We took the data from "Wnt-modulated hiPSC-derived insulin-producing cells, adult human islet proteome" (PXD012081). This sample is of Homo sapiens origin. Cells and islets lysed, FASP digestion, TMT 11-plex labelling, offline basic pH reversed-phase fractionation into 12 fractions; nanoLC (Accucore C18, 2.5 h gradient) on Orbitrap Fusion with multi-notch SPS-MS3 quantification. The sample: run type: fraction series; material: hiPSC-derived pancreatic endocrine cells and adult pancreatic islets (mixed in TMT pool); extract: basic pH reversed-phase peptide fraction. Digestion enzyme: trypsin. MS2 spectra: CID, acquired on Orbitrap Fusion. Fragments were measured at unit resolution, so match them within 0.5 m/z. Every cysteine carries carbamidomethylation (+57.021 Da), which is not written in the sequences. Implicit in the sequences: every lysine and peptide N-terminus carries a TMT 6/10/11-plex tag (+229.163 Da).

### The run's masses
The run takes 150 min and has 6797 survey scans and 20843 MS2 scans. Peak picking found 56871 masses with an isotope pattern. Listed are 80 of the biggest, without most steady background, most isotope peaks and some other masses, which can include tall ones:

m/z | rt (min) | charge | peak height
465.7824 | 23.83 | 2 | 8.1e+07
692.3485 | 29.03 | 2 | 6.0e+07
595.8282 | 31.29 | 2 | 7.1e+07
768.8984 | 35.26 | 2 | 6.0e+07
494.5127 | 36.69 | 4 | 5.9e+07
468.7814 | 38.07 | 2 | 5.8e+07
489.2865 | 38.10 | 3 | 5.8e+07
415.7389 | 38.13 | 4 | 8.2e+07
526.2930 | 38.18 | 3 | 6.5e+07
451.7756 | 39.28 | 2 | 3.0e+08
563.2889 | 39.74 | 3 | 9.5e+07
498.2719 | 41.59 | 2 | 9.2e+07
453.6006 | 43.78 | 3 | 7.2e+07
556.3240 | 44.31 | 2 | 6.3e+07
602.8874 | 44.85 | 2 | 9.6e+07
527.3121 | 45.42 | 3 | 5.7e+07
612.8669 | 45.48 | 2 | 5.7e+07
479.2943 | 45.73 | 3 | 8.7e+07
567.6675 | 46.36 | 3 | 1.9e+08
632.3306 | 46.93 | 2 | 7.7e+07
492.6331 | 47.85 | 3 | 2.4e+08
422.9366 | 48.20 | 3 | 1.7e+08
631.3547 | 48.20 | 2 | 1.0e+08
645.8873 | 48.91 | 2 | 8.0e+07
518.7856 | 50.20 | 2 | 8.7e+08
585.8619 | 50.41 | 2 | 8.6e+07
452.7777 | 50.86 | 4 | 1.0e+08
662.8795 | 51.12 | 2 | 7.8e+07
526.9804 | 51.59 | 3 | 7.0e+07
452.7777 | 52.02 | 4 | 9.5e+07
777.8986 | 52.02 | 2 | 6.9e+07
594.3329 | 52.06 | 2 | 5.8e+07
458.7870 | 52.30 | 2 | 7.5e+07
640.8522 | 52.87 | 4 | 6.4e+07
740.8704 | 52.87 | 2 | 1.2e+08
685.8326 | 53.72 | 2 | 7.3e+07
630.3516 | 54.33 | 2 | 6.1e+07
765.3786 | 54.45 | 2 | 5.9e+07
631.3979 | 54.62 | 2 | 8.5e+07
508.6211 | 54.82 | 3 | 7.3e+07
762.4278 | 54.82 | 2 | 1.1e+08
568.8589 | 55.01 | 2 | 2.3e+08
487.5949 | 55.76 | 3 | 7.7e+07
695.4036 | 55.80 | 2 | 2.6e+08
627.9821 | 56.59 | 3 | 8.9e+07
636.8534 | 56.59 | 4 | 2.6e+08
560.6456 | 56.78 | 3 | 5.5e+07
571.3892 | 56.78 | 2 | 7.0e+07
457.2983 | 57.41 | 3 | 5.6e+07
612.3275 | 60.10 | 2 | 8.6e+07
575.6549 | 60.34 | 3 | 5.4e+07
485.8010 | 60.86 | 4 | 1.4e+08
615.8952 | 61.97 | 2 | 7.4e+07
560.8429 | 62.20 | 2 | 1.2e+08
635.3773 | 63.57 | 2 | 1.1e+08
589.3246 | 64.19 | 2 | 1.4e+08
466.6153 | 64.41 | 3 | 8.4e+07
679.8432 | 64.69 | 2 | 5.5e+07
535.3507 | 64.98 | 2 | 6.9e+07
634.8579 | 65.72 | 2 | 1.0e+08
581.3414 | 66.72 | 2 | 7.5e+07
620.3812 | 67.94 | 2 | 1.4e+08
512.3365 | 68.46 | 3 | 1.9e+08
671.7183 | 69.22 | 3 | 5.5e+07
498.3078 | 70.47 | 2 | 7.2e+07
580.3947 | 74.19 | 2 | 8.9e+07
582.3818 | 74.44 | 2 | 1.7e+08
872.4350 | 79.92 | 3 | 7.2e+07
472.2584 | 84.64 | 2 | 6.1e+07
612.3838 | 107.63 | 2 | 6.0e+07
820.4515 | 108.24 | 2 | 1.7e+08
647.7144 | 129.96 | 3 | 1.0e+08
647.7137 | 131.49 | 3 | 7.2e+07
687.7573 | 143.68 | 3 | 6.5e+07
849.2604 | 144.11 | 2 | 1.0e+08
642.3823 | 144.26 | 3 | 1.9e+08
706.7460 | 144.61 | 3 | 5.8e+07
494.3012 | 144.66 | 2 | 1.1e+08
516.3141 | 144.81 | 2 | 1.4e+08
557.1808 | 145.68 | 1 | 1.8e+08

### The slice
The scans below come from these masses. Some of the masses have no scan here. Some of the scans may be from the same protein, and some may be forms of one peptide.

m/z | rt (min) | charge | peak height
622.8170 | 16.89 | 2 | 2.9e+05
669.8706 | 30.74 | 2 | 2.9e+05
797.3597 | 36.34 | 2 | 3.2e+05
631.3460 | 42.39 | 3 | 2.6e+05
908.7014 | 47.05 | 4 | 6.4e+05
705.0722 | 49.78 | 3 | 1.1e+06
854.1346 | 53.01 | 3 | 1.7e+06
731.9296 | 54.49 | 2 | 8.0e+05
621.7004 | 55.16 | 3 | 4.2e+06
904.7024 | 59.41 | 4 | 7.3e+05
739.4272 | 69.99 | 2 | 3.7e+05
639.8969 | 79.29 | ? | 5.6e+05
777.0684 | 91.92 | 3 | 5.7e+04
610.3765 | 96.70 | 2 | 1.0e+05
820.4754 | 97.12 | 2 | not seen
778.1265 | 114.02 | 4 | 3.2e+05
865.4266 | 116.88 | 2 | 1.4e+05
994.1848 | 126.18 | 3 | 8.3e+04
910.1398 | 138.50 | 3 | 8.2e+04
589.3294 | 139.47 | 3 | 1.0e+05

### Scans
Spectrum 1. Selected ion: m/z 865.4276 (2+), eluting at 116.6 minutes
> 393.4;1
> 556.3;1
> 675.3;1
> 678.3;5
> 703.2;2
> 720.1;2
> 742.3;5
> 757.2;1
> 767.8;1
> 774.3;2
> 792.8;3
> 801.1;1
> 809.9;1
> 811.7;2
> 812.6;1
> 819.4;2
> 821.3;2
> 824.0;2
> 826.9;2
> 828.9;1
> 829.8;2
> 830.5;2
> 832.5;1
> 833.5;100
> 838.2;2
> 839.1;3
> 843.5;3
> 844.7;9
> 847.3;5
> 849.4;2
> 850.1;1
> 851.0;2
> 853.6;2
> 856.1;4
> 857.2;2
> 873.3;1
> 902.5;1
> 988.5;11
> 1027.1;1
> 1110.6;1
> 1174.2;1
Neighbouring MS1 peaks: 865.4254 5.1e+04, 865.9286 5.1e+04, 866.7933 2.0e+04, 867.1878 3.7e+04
Fragment assignments:
- 742.3: y6
- 703.2: b3
- 988.5: b6
- 839.1: y7-18
Interpretation: YYFAVDTM[Oxidation]YVGR - fairly high, 90%
Protein: Protein YIF1B (YIF1B, Q5BJH7)

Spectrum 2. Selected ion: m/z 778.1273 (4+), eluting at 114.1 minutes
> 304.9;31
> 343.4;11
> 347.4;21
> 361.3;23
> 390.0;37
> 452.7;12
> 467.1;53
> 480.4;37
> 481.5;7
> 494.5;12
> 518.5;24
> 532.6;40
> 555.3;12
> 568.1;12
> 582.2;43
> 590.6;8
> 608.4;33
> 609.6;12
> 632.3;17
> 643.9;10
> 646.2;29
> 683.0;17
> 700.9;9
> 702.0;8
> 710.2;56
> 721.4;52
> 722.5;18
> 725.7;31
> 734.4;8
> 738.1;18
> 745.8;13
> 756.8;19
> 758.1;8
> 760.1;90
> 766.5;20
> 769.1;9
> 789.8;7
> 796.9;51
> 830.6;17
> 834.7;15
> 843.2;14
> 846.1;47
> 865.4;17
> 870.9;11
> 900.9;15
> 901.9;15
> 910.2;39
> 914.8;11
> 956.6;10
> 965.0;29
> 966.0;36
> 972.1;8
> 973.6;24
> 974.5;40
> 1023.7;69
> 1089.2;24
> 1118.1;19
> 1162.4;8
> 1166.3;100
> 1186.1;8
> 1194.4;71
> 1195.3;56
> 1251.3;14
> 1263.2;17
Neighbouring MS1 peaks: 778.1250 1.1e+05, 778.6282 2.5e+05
Fragment assignments:
- 361.3: y3
- 555.3: y5
- 843.2: y7
- 632.3: y10^2+
- 725.7: y12^2+
- 789.8: y13^2+
- 846.1: y14^2+
- 910.2: y15^2+
- 1023.7: y17^2+
- 1089.2: y18^2+
- 1166.3: y20^2+
- 1194.4: y21^2+
- 796.9: y21^3+
- 1251.3: y22^2+
- 834.7: y22^3+
- 343.4: b1
- 480.4: b2
- 608.4: b3
- 304.9: b3^2+
- 721.4: b4
- 390.0: b5^2+
- 467.1: b7^2+
- 532.6: b8^2+
- 582.2: b9^2+
- 646.2: b10^2+
- 710.2: b11^2+
- 766.5: b12^2+
- 830.6: b13^2+
- 590.6: b3-18
- 481.5: b2 13C
- 722.5: b4 13C
Interpretation: IHQIGPGMVQQIQSVCMECQGHGER picked at isotope +1 - fairly high, 90%
Protein: DnaJ homolog subfamily A member 1 (DNAJA1, P31689)

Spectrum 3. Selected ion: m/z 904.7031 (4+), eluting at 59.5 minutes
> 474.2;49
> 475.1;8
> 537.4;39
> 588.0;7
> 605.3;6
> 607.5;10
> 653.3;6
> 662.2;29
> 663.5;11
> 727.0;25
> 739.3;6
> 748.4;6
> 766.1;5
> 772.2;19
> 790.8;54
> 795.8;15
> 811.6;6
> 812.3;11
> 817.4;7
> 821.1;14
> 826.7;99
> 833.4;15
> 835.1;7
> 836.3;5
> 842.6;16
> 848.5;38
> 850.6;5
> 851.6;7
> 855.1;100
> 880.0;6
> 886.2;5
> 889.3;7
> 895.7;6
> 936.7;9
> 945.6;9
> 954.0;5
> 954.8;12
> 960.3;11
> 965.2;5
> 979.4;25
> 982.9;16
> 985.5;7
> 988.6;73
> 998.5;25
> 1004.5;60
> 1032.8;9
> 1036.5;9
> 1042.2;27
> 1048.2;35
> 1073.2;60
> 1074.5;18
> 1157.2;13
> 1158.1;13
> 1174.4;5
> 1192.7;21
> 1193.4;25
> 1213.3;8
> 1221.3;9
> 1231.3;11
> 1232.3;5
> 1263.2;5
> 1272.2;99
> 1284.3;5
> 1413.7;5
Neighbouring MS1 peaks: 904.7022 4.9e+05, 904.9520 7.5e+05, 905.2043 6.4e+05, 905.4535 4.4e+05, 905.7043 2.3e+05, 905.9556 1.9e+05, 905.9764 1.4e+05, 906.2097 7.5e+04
Fragment assignments:
- 474.2: y4
- 605.3: y5
- 662.2: y6
- 1073.2: y10
- 537.4: y10^2+
- 1174.4: y11
- 821.1: y17^2+
- 954.8: y20^2+
- 982.9: y21^2+
- 739.3: b7
- 727.0: b12^2+
- 826.7: b15^2+
- 855.1: b16^2+
- 988.6: b19^2+
- 1193.4: b24^2+
- 1272.2: b26^2+
- 945.6: y20-18^2+
- 1263.2: b26-18^2+
- 790.8: b14^2+ or y7
- 960.3: b18^2+ or y9
- 475.1: y4 13C
Interpretation: GGAGPP[Oxidation]GP[Oxidation]EGGKGAAGPP[Oxidation]GPP[Oxidation]GAAGTP[Oxidation]GLQGMP[Oxidation]GER - very low, 25%; GGAGP[Oxidation]P[Oxidation]GPEGGKGAAGPP[Oxidation]GPP[Oxidation]GAAGTP[Oxidation]GLQGMP[Oxidation]GER - very low, 5%; other - medium, 70%
Same sequence; the site is what is uncertain.
Protein: Collagen alpha-1(III) chain (COL3A1, P02461), if the peptide is right

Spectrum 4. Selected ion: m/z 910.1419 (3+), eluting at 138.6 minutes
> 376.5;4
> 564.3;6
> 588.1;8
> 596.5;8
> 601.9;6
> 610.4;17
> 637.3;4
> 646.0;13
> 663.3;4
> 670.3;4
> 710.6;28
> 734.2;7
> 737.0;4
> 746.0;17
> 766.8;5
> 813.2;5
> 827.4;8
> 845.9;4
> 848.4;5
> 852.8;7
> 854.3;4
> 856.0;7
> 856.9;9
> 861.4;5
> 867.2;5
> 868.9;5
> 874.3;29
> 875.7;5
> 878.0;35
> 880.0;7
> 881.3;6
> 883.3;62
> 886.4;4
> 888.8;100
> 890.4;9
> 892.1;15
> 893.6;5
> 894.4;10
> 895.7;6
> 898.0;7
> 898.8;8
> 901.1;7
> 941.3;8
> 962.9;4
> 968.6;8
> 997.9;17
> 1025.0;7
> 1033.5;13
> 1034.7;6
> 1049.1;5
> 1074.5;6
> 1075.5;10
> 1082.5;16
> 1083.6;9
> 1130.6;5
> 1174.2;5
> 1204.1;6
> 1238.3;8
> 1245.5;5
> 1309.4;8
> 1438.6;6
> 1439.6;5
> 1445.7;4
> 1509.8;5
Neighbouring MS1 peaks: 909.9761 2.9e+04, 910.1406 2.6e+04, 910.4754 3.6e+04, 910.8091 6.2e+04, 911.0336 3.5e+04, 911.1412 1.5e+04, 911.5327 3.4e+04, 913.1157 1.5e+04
Fragment assignments:
- 564.3: y4
- 663.3: y5
- 734.2: y6
- 1075.5: y9
- 1309.4: y11
- 1438.6: y12
- 854.3: b6
- 968.6: b7
- 1082.5: b8
- 610.4: b9^2+
- 710.6: b11^2+
- 746.0: b12^2+
- 827.4: b13^2+
- 941.3: b15^2+
- 997.9: b16^2+
- 1033.5: b17^2+
- 1204.1: b20^2+
- 1083.6: b8 13C
- 1439.6: y12 13C
Interpretation: LALVNNNNHAEAYNNLAVLEM[Oxidation]R - high, 99%
Protein: Tetratricopeptide repeat protein 8 (TTC8, Q8TAM2)

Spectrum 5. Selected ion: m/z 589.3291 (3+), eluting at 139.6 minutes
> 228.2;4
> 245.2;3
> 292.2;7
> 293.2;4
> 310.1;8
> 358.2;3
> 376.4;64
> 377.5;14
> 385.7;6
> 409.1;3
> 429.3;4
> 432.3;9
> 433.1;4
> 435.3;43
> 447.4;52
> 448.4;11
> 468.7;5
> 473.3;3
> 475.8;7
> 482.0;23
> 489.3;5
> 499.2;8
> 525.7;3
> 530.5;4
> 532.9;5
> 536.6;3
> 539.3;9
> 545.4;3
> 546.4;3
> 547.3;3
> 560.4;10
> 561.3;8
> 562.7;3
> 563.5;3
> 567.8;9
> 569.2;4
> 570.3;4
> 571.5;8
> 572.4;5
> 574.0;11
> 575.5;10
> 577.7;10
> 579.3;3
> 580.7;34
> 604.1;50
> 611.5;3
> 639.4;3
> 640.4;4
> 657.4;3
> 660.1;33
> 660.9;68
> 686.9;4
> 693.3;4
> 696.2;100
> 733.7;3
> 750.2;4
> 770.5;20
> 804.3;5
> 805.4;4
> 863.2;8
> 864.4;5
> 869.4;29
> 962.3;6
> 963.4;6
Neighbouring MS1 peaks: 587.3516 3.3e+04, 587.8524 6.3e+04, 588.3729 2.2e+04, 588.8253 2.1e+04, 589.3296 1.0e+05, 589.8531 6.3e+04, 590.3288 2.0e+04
Fragment assignments:
- 376.4: y1
- 447.4: y2
- 560.4: y3
- 693.3: b4
- 432.3: b6^2+
- 482.0: b7^2+
- 539.3: b8^2+
- 604.1: b9^2+
- 660.1: b10^2+
- 696.2: b11^2+
- 547.3: b3-18
- 377.5: y1 13C
- 448.4: y2 13C
Interpretation: N[Deamidated]GYQGLVDELAK - fairly high, 85%; other - very low, 15%
Protein: Ras GTPase-activating-like protein IQGAP3 (IQGAP3, Q86VI3)

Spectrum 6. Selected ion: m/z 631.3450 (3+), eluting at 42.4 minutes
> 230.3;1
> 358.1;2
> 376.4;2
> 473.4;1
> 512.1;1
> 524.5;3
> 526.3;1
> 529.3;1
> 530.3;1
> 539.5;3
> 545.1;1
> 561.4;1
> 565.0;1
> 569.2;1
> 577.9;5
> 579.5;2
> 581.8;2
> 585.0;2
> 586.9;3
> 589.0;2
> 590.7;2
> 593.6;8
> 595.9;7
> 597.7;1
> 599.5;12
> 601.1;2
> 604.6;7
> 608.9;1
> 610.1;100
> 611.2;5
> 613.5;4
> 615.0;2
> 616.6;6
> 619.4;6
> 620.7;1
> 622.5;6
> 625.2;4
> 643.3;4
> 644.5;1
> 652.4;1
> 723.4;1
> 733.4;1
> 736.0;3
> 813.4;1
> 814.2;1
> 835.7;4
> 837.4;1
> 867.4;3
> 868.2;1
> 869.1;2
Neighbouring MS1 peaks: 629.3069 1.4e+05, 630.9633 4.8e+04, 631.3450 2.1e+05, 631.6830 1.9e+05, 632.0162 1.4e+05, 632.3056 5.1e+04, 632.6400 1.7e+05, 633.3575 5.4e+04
Fragment assignments: -
Interpretation: QVADQM[Oxidation]WQAGKR - fairly high, 90%
Protein: Protein YIPF3 (YIPF3, Q9GZM5)

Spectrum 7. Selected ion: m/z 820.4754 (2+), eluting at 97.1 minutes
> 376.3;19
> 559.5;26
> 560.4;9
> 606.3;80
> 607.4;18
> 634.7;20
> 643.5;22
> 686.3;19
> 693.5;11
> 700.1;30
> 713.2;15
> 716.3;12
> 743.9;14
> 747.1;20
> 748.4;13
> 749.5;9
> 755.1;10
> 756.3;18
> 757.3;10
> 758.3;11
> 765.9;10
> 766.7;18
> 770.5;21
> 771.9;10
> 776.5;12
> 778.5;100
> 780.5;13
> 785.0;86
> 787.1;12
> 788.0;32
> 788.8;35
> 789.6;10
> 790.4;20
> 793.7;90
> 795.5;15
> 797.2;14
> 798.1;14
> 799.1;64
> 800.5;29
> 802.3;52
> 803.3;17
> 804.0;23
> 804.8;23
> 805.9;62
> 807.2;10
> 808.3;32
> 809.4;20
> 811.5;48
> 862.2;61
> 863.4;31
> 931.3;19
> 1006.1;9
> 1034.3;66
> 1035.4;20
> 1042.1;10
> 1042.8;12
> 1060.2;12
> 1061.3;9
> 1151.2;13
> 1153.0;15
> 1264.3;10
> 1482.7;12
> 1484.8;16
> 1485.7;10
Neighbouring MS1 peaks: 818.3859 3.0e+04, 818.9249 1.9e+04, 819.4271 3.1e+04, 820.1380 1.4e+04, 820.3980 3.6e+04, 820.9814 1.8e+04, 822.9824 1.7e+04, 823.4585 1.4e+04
Fragment assignments: -
Interpretation: none found

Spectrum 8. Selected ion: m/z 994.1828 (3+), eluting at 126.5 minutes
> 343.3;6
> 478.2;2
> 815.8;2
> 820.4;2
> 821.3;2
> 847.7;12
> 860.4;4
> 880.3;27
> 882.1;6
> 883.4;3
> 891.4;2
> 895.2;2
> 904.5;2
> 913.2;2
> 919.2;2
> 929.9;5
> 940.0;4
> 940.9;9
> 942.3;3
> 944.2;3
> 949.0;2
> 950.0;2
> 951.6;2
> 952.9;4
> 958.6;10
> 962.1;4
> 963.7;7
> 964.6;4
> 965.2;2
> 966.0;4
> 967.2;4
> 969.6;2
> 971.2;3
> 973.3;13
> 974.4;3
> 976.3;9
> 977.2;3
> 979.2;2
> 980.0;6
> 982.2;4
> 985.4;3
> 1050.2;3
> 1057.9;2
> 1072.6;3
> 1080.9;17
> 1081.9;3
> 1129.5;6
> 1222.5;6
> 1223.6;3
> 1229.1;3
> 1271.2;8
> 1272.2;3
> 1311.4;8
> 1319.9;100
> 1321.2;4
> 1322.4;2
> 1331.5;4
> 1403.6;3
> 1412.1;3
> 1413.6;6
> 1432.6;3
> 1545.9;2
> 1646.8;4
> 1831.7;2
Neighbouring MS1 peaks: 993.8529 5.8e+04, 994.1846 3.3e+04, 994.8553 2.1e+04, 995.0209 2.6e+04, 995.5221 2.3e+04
Fragment assignments:
- 942.3: y14^2+
- 1080.9: y16^2+
- 1222.5: y19^2+
- 1271.2: y20^2+
- 847.7: y20^3+
- 1319.9: y21^2+
- 880.3: y21^3+
- 343.3: b1
- 820.4: b6
- 1229.1: b18^2+
- 1403.6: b21^2+
Interpretation: LPPPADYN[Deamidated]KEITEGDEVEVYSR - low, 45%; other - low, 55%
Protein: RNA-binding protein FXR2 (FXR2, P51116), if the peptide is right

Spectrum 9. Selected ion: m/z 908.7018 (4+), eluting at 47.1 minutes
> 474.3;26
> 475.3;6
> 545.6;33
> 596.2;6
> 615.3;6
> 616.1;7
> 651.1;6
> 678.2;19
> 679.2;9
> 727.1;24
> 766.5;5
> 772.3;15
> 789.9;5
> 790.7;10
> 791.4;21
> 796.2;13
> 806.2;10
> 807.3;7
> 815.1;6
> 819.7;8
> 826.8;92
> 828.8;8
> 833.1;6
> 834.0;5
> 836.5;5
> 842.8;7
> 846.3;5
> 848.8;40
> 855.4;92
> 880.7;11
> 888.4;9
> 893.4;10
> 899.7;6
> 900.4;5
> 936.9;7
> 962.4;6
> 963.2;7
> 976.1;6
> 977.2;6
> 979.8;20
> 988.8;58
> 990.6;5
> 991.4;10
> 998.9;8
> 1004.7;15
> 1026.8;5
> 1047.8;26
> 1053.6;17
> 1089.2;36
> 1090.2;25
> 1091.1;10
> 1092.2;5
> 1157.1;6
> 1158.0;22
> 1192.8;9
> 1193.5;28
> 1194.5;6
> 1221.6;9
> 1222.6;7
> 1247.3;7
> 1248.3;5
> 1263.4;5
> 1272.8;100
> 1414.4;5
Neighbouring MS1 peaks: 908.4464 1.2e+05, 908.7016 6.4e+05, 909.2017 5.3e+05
Fragment assignments:
- 474.3: y4
- 678.2: y6
- 806.2: y7
- 1089.2: y10
- 545.6: y10^2+
- 1247.3: y12
- 828.8: y17^2+
- 962.4: y20^2+
- 991.4: y21^2+
- 791.4: b14^2+
- 826.8: b15^2+
- 855.4: b16^2+
- 988.8: b19^2+
- 1158.0: b23^2+
- 1193.5: b24^2+
- 1221.6: b25^2+
- 475.3: y4 13C
- 679.2: y6 13C
- 1090.2: y10 13C
- 1248.3: y12 13C
Interpretation: GGAGP[Oxidation]P[Oxidation]GPEGGKGAAGPP[Oxidation]GPP[Oxidation]GAAGTP[Oxidation]GLQGM[Oxidation]P[Oxidation]GER - very low, 10%; GGAGPP[Oxidation]GP[Oxidation]EGGKGAAGPP[Oxidation]GPP[Oxidation]GAAGTP[Oxidation]GLQGM[Oxidation]P[Oxidation]GER - very low, 10%; GGAGP[Oxidation]P[Oxidation]GPEGGKGAAGPP[Oxidation]GP[Oxidation]PGAAGTP[Oxidation]GLQGM[Oxidation]P[Oxidation]GER - very low, 5%; other - medium, 75%
Same sequence; the site is what is uncertain.
Protein: Collagen alpha-1(III) chain (COL3A1, P02461), if the peptide is right

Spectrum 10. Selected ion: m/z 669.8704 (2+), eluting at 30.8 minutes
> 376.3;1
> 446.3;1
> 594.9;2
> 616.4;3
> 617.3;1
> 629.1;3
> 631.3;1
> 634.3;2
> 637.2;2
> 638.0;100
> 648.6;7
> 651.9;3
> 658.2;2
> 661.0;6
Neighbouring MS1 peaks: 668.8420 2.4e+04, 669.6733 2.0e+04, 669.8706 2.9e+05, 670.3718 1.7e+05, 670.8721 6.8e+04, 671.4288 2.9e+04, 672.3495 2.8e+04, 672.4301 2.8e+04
Fragment assignments:
- 661.0: p-18^2+
Interpretation: SEM[Oxidation]EQLK - medium, 75%; TDAVAEM[Oxidation]K - very low, 5%; other - very low, 20%
The evidence is split between these peptides.
Protein: Centromere-associated protein E (CENPE, Q02224) (or a close relative), if the peptide is right

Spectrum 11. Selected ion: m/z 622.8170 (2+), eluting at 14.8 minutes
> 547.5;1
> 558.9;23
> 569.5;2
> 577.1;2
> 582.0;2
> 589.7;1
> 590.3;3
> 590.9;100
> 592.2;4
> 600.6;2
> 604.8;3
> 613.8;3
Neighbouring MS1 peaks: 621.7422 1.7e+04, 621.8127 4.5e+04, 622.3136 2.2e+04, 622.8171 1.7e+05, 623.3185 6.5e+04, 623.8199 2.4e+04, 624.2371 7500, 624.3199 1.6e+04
Fragment assignments: -
Interpretation: no confident match

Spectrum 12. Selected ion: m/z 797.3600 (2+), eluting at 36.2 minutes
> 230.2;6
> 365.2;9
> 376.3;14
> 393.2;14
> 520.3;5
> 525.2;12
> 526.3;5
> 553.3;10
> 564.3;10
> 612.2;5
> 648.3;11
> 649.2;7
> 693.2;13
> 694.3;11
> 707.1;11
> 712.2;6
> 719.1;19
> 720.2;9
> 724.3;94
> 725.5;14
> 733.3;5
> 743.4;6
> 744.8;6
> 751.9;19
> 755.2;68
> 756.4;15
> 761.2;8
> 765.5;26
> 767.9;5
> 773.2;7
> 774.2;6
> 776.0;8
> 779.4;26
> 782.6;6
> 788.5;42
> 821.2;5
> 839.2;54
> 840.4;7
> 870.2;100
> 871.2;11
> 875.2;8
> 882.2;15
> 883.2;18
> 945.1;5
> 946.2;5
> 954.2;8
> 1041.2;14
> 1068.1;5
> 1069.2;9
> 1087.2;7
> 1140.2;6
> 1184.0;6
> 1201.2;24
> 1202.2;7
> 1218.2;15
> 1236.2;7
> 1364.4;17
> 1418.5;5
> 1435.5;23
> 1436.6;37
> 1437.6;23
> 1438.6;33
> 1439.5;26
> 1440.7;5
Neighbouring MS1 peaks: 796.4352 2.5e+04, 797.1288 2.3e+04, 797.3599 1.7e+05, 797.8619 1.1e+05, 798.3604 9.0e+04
Fragment assignments:
- 376.3: y1
- 564.3: y3
- 724.3: y4
- 839.2: y5
- 954.2: y6
- 1041.2: y7
- 1201.2: y8
- 393.2: b1
- 553.3: b2
- 755.2: b4
- 870.2: b5
- 1087.2: b7
- 1218.2: b8
- 707.1: y4-17
- 821.2: y5-18
- 1069.2: b7-18
- 365.2: a1
- 525.2: a2
- 612.2: a3
- 788.5: p-18^2+
- 840.4: y5 13C
- 871.2: b5 13C
- 1202.2: y8 13C
Interpretation: YCSDDCGMK - high, 99%
Protein: CXXC-type zinc finger protein 1 (CXXC1, Q9P0U4)

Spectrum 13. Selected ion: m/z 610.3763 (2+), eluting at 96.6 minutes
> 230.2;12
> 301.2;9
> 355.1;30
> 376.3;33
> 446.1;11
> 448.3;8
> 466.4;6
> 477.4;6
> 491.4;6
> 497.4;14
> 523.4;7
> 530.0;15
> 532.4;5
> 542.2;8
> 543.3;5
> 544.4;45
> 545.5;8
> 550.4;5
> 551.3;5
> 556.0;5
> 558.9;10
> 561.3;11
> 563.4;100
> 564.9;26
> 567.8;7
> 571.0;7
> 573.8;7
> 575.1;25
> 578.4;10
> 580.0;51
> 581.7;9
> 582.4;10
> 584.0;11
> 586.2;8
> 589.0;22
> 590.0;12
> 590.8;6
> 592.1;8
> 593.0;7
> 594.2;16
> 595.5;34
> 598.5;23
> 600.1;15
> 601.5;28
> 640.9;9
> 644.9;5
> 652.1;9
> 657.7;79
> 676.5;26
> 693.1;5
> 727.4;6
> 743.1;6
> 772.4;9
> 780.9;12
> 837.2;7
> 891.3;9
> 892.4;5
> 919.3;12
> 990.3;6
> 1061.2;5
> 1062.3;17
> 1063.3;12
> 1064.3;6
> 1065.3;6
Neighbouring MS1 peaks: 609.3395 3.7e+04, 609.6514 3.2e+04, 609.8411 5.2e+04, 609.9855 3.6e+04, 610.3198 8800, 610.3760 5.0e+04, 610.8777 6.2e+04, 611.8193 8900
Fragment assignments:
- 376.3: y1
- 544.4: y3
- 657.7: y4
- 772.4: y5
- 301.2: b1
- 448.3: b2
- 563.4: b3
- 676.5: b4
- 601.5: p-18^2+
Interpretation: AFDLPAK - high, 98%
Protein: Synaptotagmin-6 (SYT6, Q5T7P8)

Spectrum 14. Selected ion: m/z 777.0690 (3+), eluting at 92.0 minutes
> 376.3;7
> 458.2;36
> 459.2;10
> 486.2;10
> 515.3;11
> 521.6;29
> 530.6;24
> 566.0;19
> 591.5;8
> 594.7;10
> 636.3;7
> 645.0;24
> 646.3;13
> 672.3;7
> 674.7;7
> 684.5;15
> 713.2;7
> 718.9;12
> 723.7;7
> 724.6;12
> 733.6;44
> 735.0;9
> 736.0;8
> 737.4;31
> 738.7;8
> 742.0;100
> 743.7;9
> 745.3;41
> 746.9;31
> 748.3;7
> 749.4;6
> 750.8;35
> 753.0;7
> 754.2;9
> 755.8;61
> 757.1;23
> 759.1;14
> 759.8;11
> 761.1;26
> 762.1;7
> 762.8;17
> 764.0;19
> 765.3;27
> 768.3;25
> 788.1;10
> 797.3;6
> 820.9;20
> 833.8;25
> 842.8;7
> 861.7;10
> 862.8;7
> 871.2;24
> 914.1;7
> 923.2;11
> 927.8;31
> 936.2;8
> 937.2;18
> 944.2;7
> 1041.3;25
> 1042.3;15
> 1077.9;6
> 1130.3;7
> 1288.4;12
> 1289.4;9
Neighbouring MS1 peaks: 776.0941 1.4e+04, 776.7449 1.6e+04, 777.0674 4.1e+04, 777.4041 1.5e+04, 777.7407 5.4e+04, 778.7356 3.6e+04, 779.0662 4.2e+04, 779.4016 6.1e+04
Fragment assignments:
- 458.2: y4
- 1041.3: y10
- 748.3: y16^2+
- 486.2: b4
- 737.4: b7
- 566.0: b12^2+
- 594.7: b13^2+
- 645.0: b14^2+
- 871.2: b19^2+
- 1077.9: b23^2+
- 788.1: y17-18^2+
- 684.5: b15-18^2+
- 927.8: b20-18^2+
- 459.2: y4 13C
- 1042.3: y10 13C
Interpretation: GAAGPPGPPGAAGTPGLQGMPGER - fairly high, 90%
Protein: Collagen alpha-1(III) chain (COL3A1, P02461)

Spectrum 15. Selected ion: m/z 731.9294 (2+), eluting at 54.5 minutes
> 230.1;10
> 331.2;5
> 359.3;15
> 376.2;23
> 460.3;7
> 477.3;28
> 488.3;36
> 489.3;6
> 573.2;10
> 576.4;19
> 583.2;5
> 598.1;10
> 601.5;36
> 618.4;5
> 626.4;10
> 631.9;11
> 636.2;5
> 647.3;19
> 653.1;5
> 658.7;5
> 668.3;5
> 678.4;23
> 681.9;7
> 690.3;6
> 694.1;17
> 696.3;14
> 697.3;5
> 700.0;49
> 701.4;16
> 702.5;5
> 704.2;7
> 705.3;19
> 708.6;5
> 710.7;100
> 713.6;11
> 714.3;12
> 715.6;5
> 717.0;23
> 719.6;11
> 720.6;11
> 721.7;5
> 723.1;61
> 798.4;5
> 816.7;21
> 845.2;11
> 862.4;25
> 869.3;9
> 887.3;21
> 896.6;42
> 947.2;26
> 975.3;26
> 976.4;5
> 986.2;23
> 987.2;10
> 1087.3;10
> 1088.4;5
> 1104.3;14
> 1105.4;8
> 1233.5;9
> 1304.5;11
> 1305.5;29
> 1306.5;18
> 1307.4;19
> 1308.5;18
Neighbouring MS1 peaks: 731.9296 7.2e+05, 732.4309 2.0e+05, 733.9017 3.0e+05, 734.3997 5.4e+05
Fragment assignments:
- 376.2: y1
- 477.3: y2
- 576.4: y3
- 647.3: y4
- 862.4: y6
- 488.3: b2
- 601.5: b3
- 887.3: b6
- 583.2: b3-18
- 798.4: b5-18
- 869.3: b6-18
- 331.2: a1
- 573.2: a3
- 359.3: b1 or y1-17
- 723.1: p-18^2+
- 489.3: b2 13C
Interpretation: EEIQSAVTK - high, 99%
Protein: Ras GTPase-activating-like protein IQGAP3 (IQGAP3, Q86VI3)

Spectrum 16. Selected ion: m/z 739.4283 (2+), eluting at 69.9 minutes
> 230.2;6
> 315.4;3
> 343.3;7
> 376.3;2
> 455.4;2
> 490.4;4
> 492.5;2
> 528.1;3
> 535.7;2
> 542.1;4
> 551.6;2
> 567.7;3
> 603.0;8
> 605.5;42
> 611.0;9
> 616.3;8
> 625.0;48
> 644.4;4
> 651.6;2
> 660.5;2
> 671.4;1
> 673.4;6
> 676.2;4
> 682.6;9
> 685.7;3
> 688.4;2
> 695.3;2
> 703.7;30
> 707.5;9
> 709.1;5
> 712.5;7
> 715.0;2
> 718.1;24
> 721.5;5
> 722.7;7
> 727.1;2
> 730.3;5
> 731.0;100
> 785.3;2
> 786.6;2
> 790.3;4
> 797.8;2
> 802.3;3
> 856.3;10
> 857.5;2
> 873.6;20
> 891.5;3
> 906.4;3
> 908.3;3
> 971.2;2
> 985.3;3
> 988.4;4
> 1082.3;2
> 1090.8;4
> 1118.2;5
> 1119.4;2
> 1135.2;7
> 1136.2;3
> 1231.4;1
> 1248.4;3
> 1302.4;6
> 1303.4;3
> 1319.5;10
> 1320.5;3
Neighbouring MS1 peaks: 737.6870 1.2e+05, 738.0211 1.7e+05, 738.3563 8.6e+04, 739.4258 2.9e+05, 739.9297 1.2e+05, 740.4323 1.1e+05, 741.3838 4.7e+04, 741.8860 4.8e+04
Fragment assignments:
- 873.6: y7
- 343.3: b1
- 605.5: b3
- 315.4: a1
Interpretation: LFDLRNMALR - high, 98%
Protein: Dynein axonemal assembly factor 10 (DNAAF10, Q96MX6)

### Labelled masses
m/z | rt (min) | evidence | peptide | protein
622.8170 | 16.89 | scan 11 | unknown | -
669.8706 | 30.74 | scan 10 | SEM[Oxidation]EQLK (uncertain) | CENPE (or a close relative), if the peptide is right
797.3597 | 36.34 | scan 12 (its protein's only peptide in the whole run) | YCSDDCGMK | CXXC1 (rests on one peptide)
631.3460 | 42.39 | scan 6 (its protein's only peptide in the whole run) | QVADQM[Oxidation]WQAGKR | YIPF3 (rests on one peptide)
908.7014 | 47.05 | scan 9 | GGAGP[Oxidation]P[Oxidation]GPEGGKGAAGPP[Oxidation]GPP[Oxidation]GAAGTP[Oxidation]GLQGM[Oxidation]P[Oxidation]GER (only a guess) | COL3A1, if the peptide is right
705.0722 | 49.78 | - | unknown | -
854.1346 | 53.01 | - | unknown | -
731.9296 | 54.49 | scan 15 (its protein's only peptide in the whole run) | EEIQSAVTK | IQGAP3 (rests on one peptide)
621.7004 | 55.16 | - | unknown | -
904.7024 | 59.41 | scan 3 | GGAGPP[Oxidation]GP[Oxidation]EGGKGAAGPP[Oxidation]GPP[Oxidation]GAAGTP[Oxidation]GLQGMP[Oxidation]GER (only a guess) | COL3A1, if the peptide is right
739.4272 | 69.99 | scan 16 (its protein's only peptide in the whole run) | LFDLRNMALR | DNAAF10 (rests on one peptide)
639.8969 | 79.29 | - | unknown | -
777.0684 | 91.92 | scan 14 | GAAGPPGPPGAAGTPGLQGMPGER | COL3A1
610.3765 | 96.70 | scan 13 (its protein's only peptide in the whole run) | AFDLPAK | SYT6 (rests on one peptide)
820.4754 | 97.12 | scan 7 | unknown | -
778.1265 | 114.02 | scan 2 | IHQIGPGMVQQIQSVCMECQGHGER picked at isotope +1 | DNAJA1
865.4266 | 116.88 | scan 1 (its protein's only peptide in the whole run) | YYFAVDTM[Oxidation]YVGR | YIF1B (rests on one peptide)
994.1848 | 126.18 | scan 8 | LPPPADYN[Deamidated]KEITEGDEVEVYSR (only a guess) | FXR2, if the peptide is right
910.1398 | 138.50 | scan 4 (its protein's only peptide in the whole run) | LALVNNNNHAEAYNNLAVLEM[Oxidation]R | TTC8 (rests on one peptide)
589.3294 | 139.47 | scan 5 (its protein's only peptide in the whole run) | N[Deamidated]GYQGLVDELAK | IQGAP3 (rests on one peptide)

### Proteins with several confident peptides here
- Scans 5 and 15: 2 peptides of Ras GTPase-activating-like protein IQGAP3 (IQGAP3, Q86VI3). These scans cover residues 708-716 and 1457-1468 of its 1631 residues.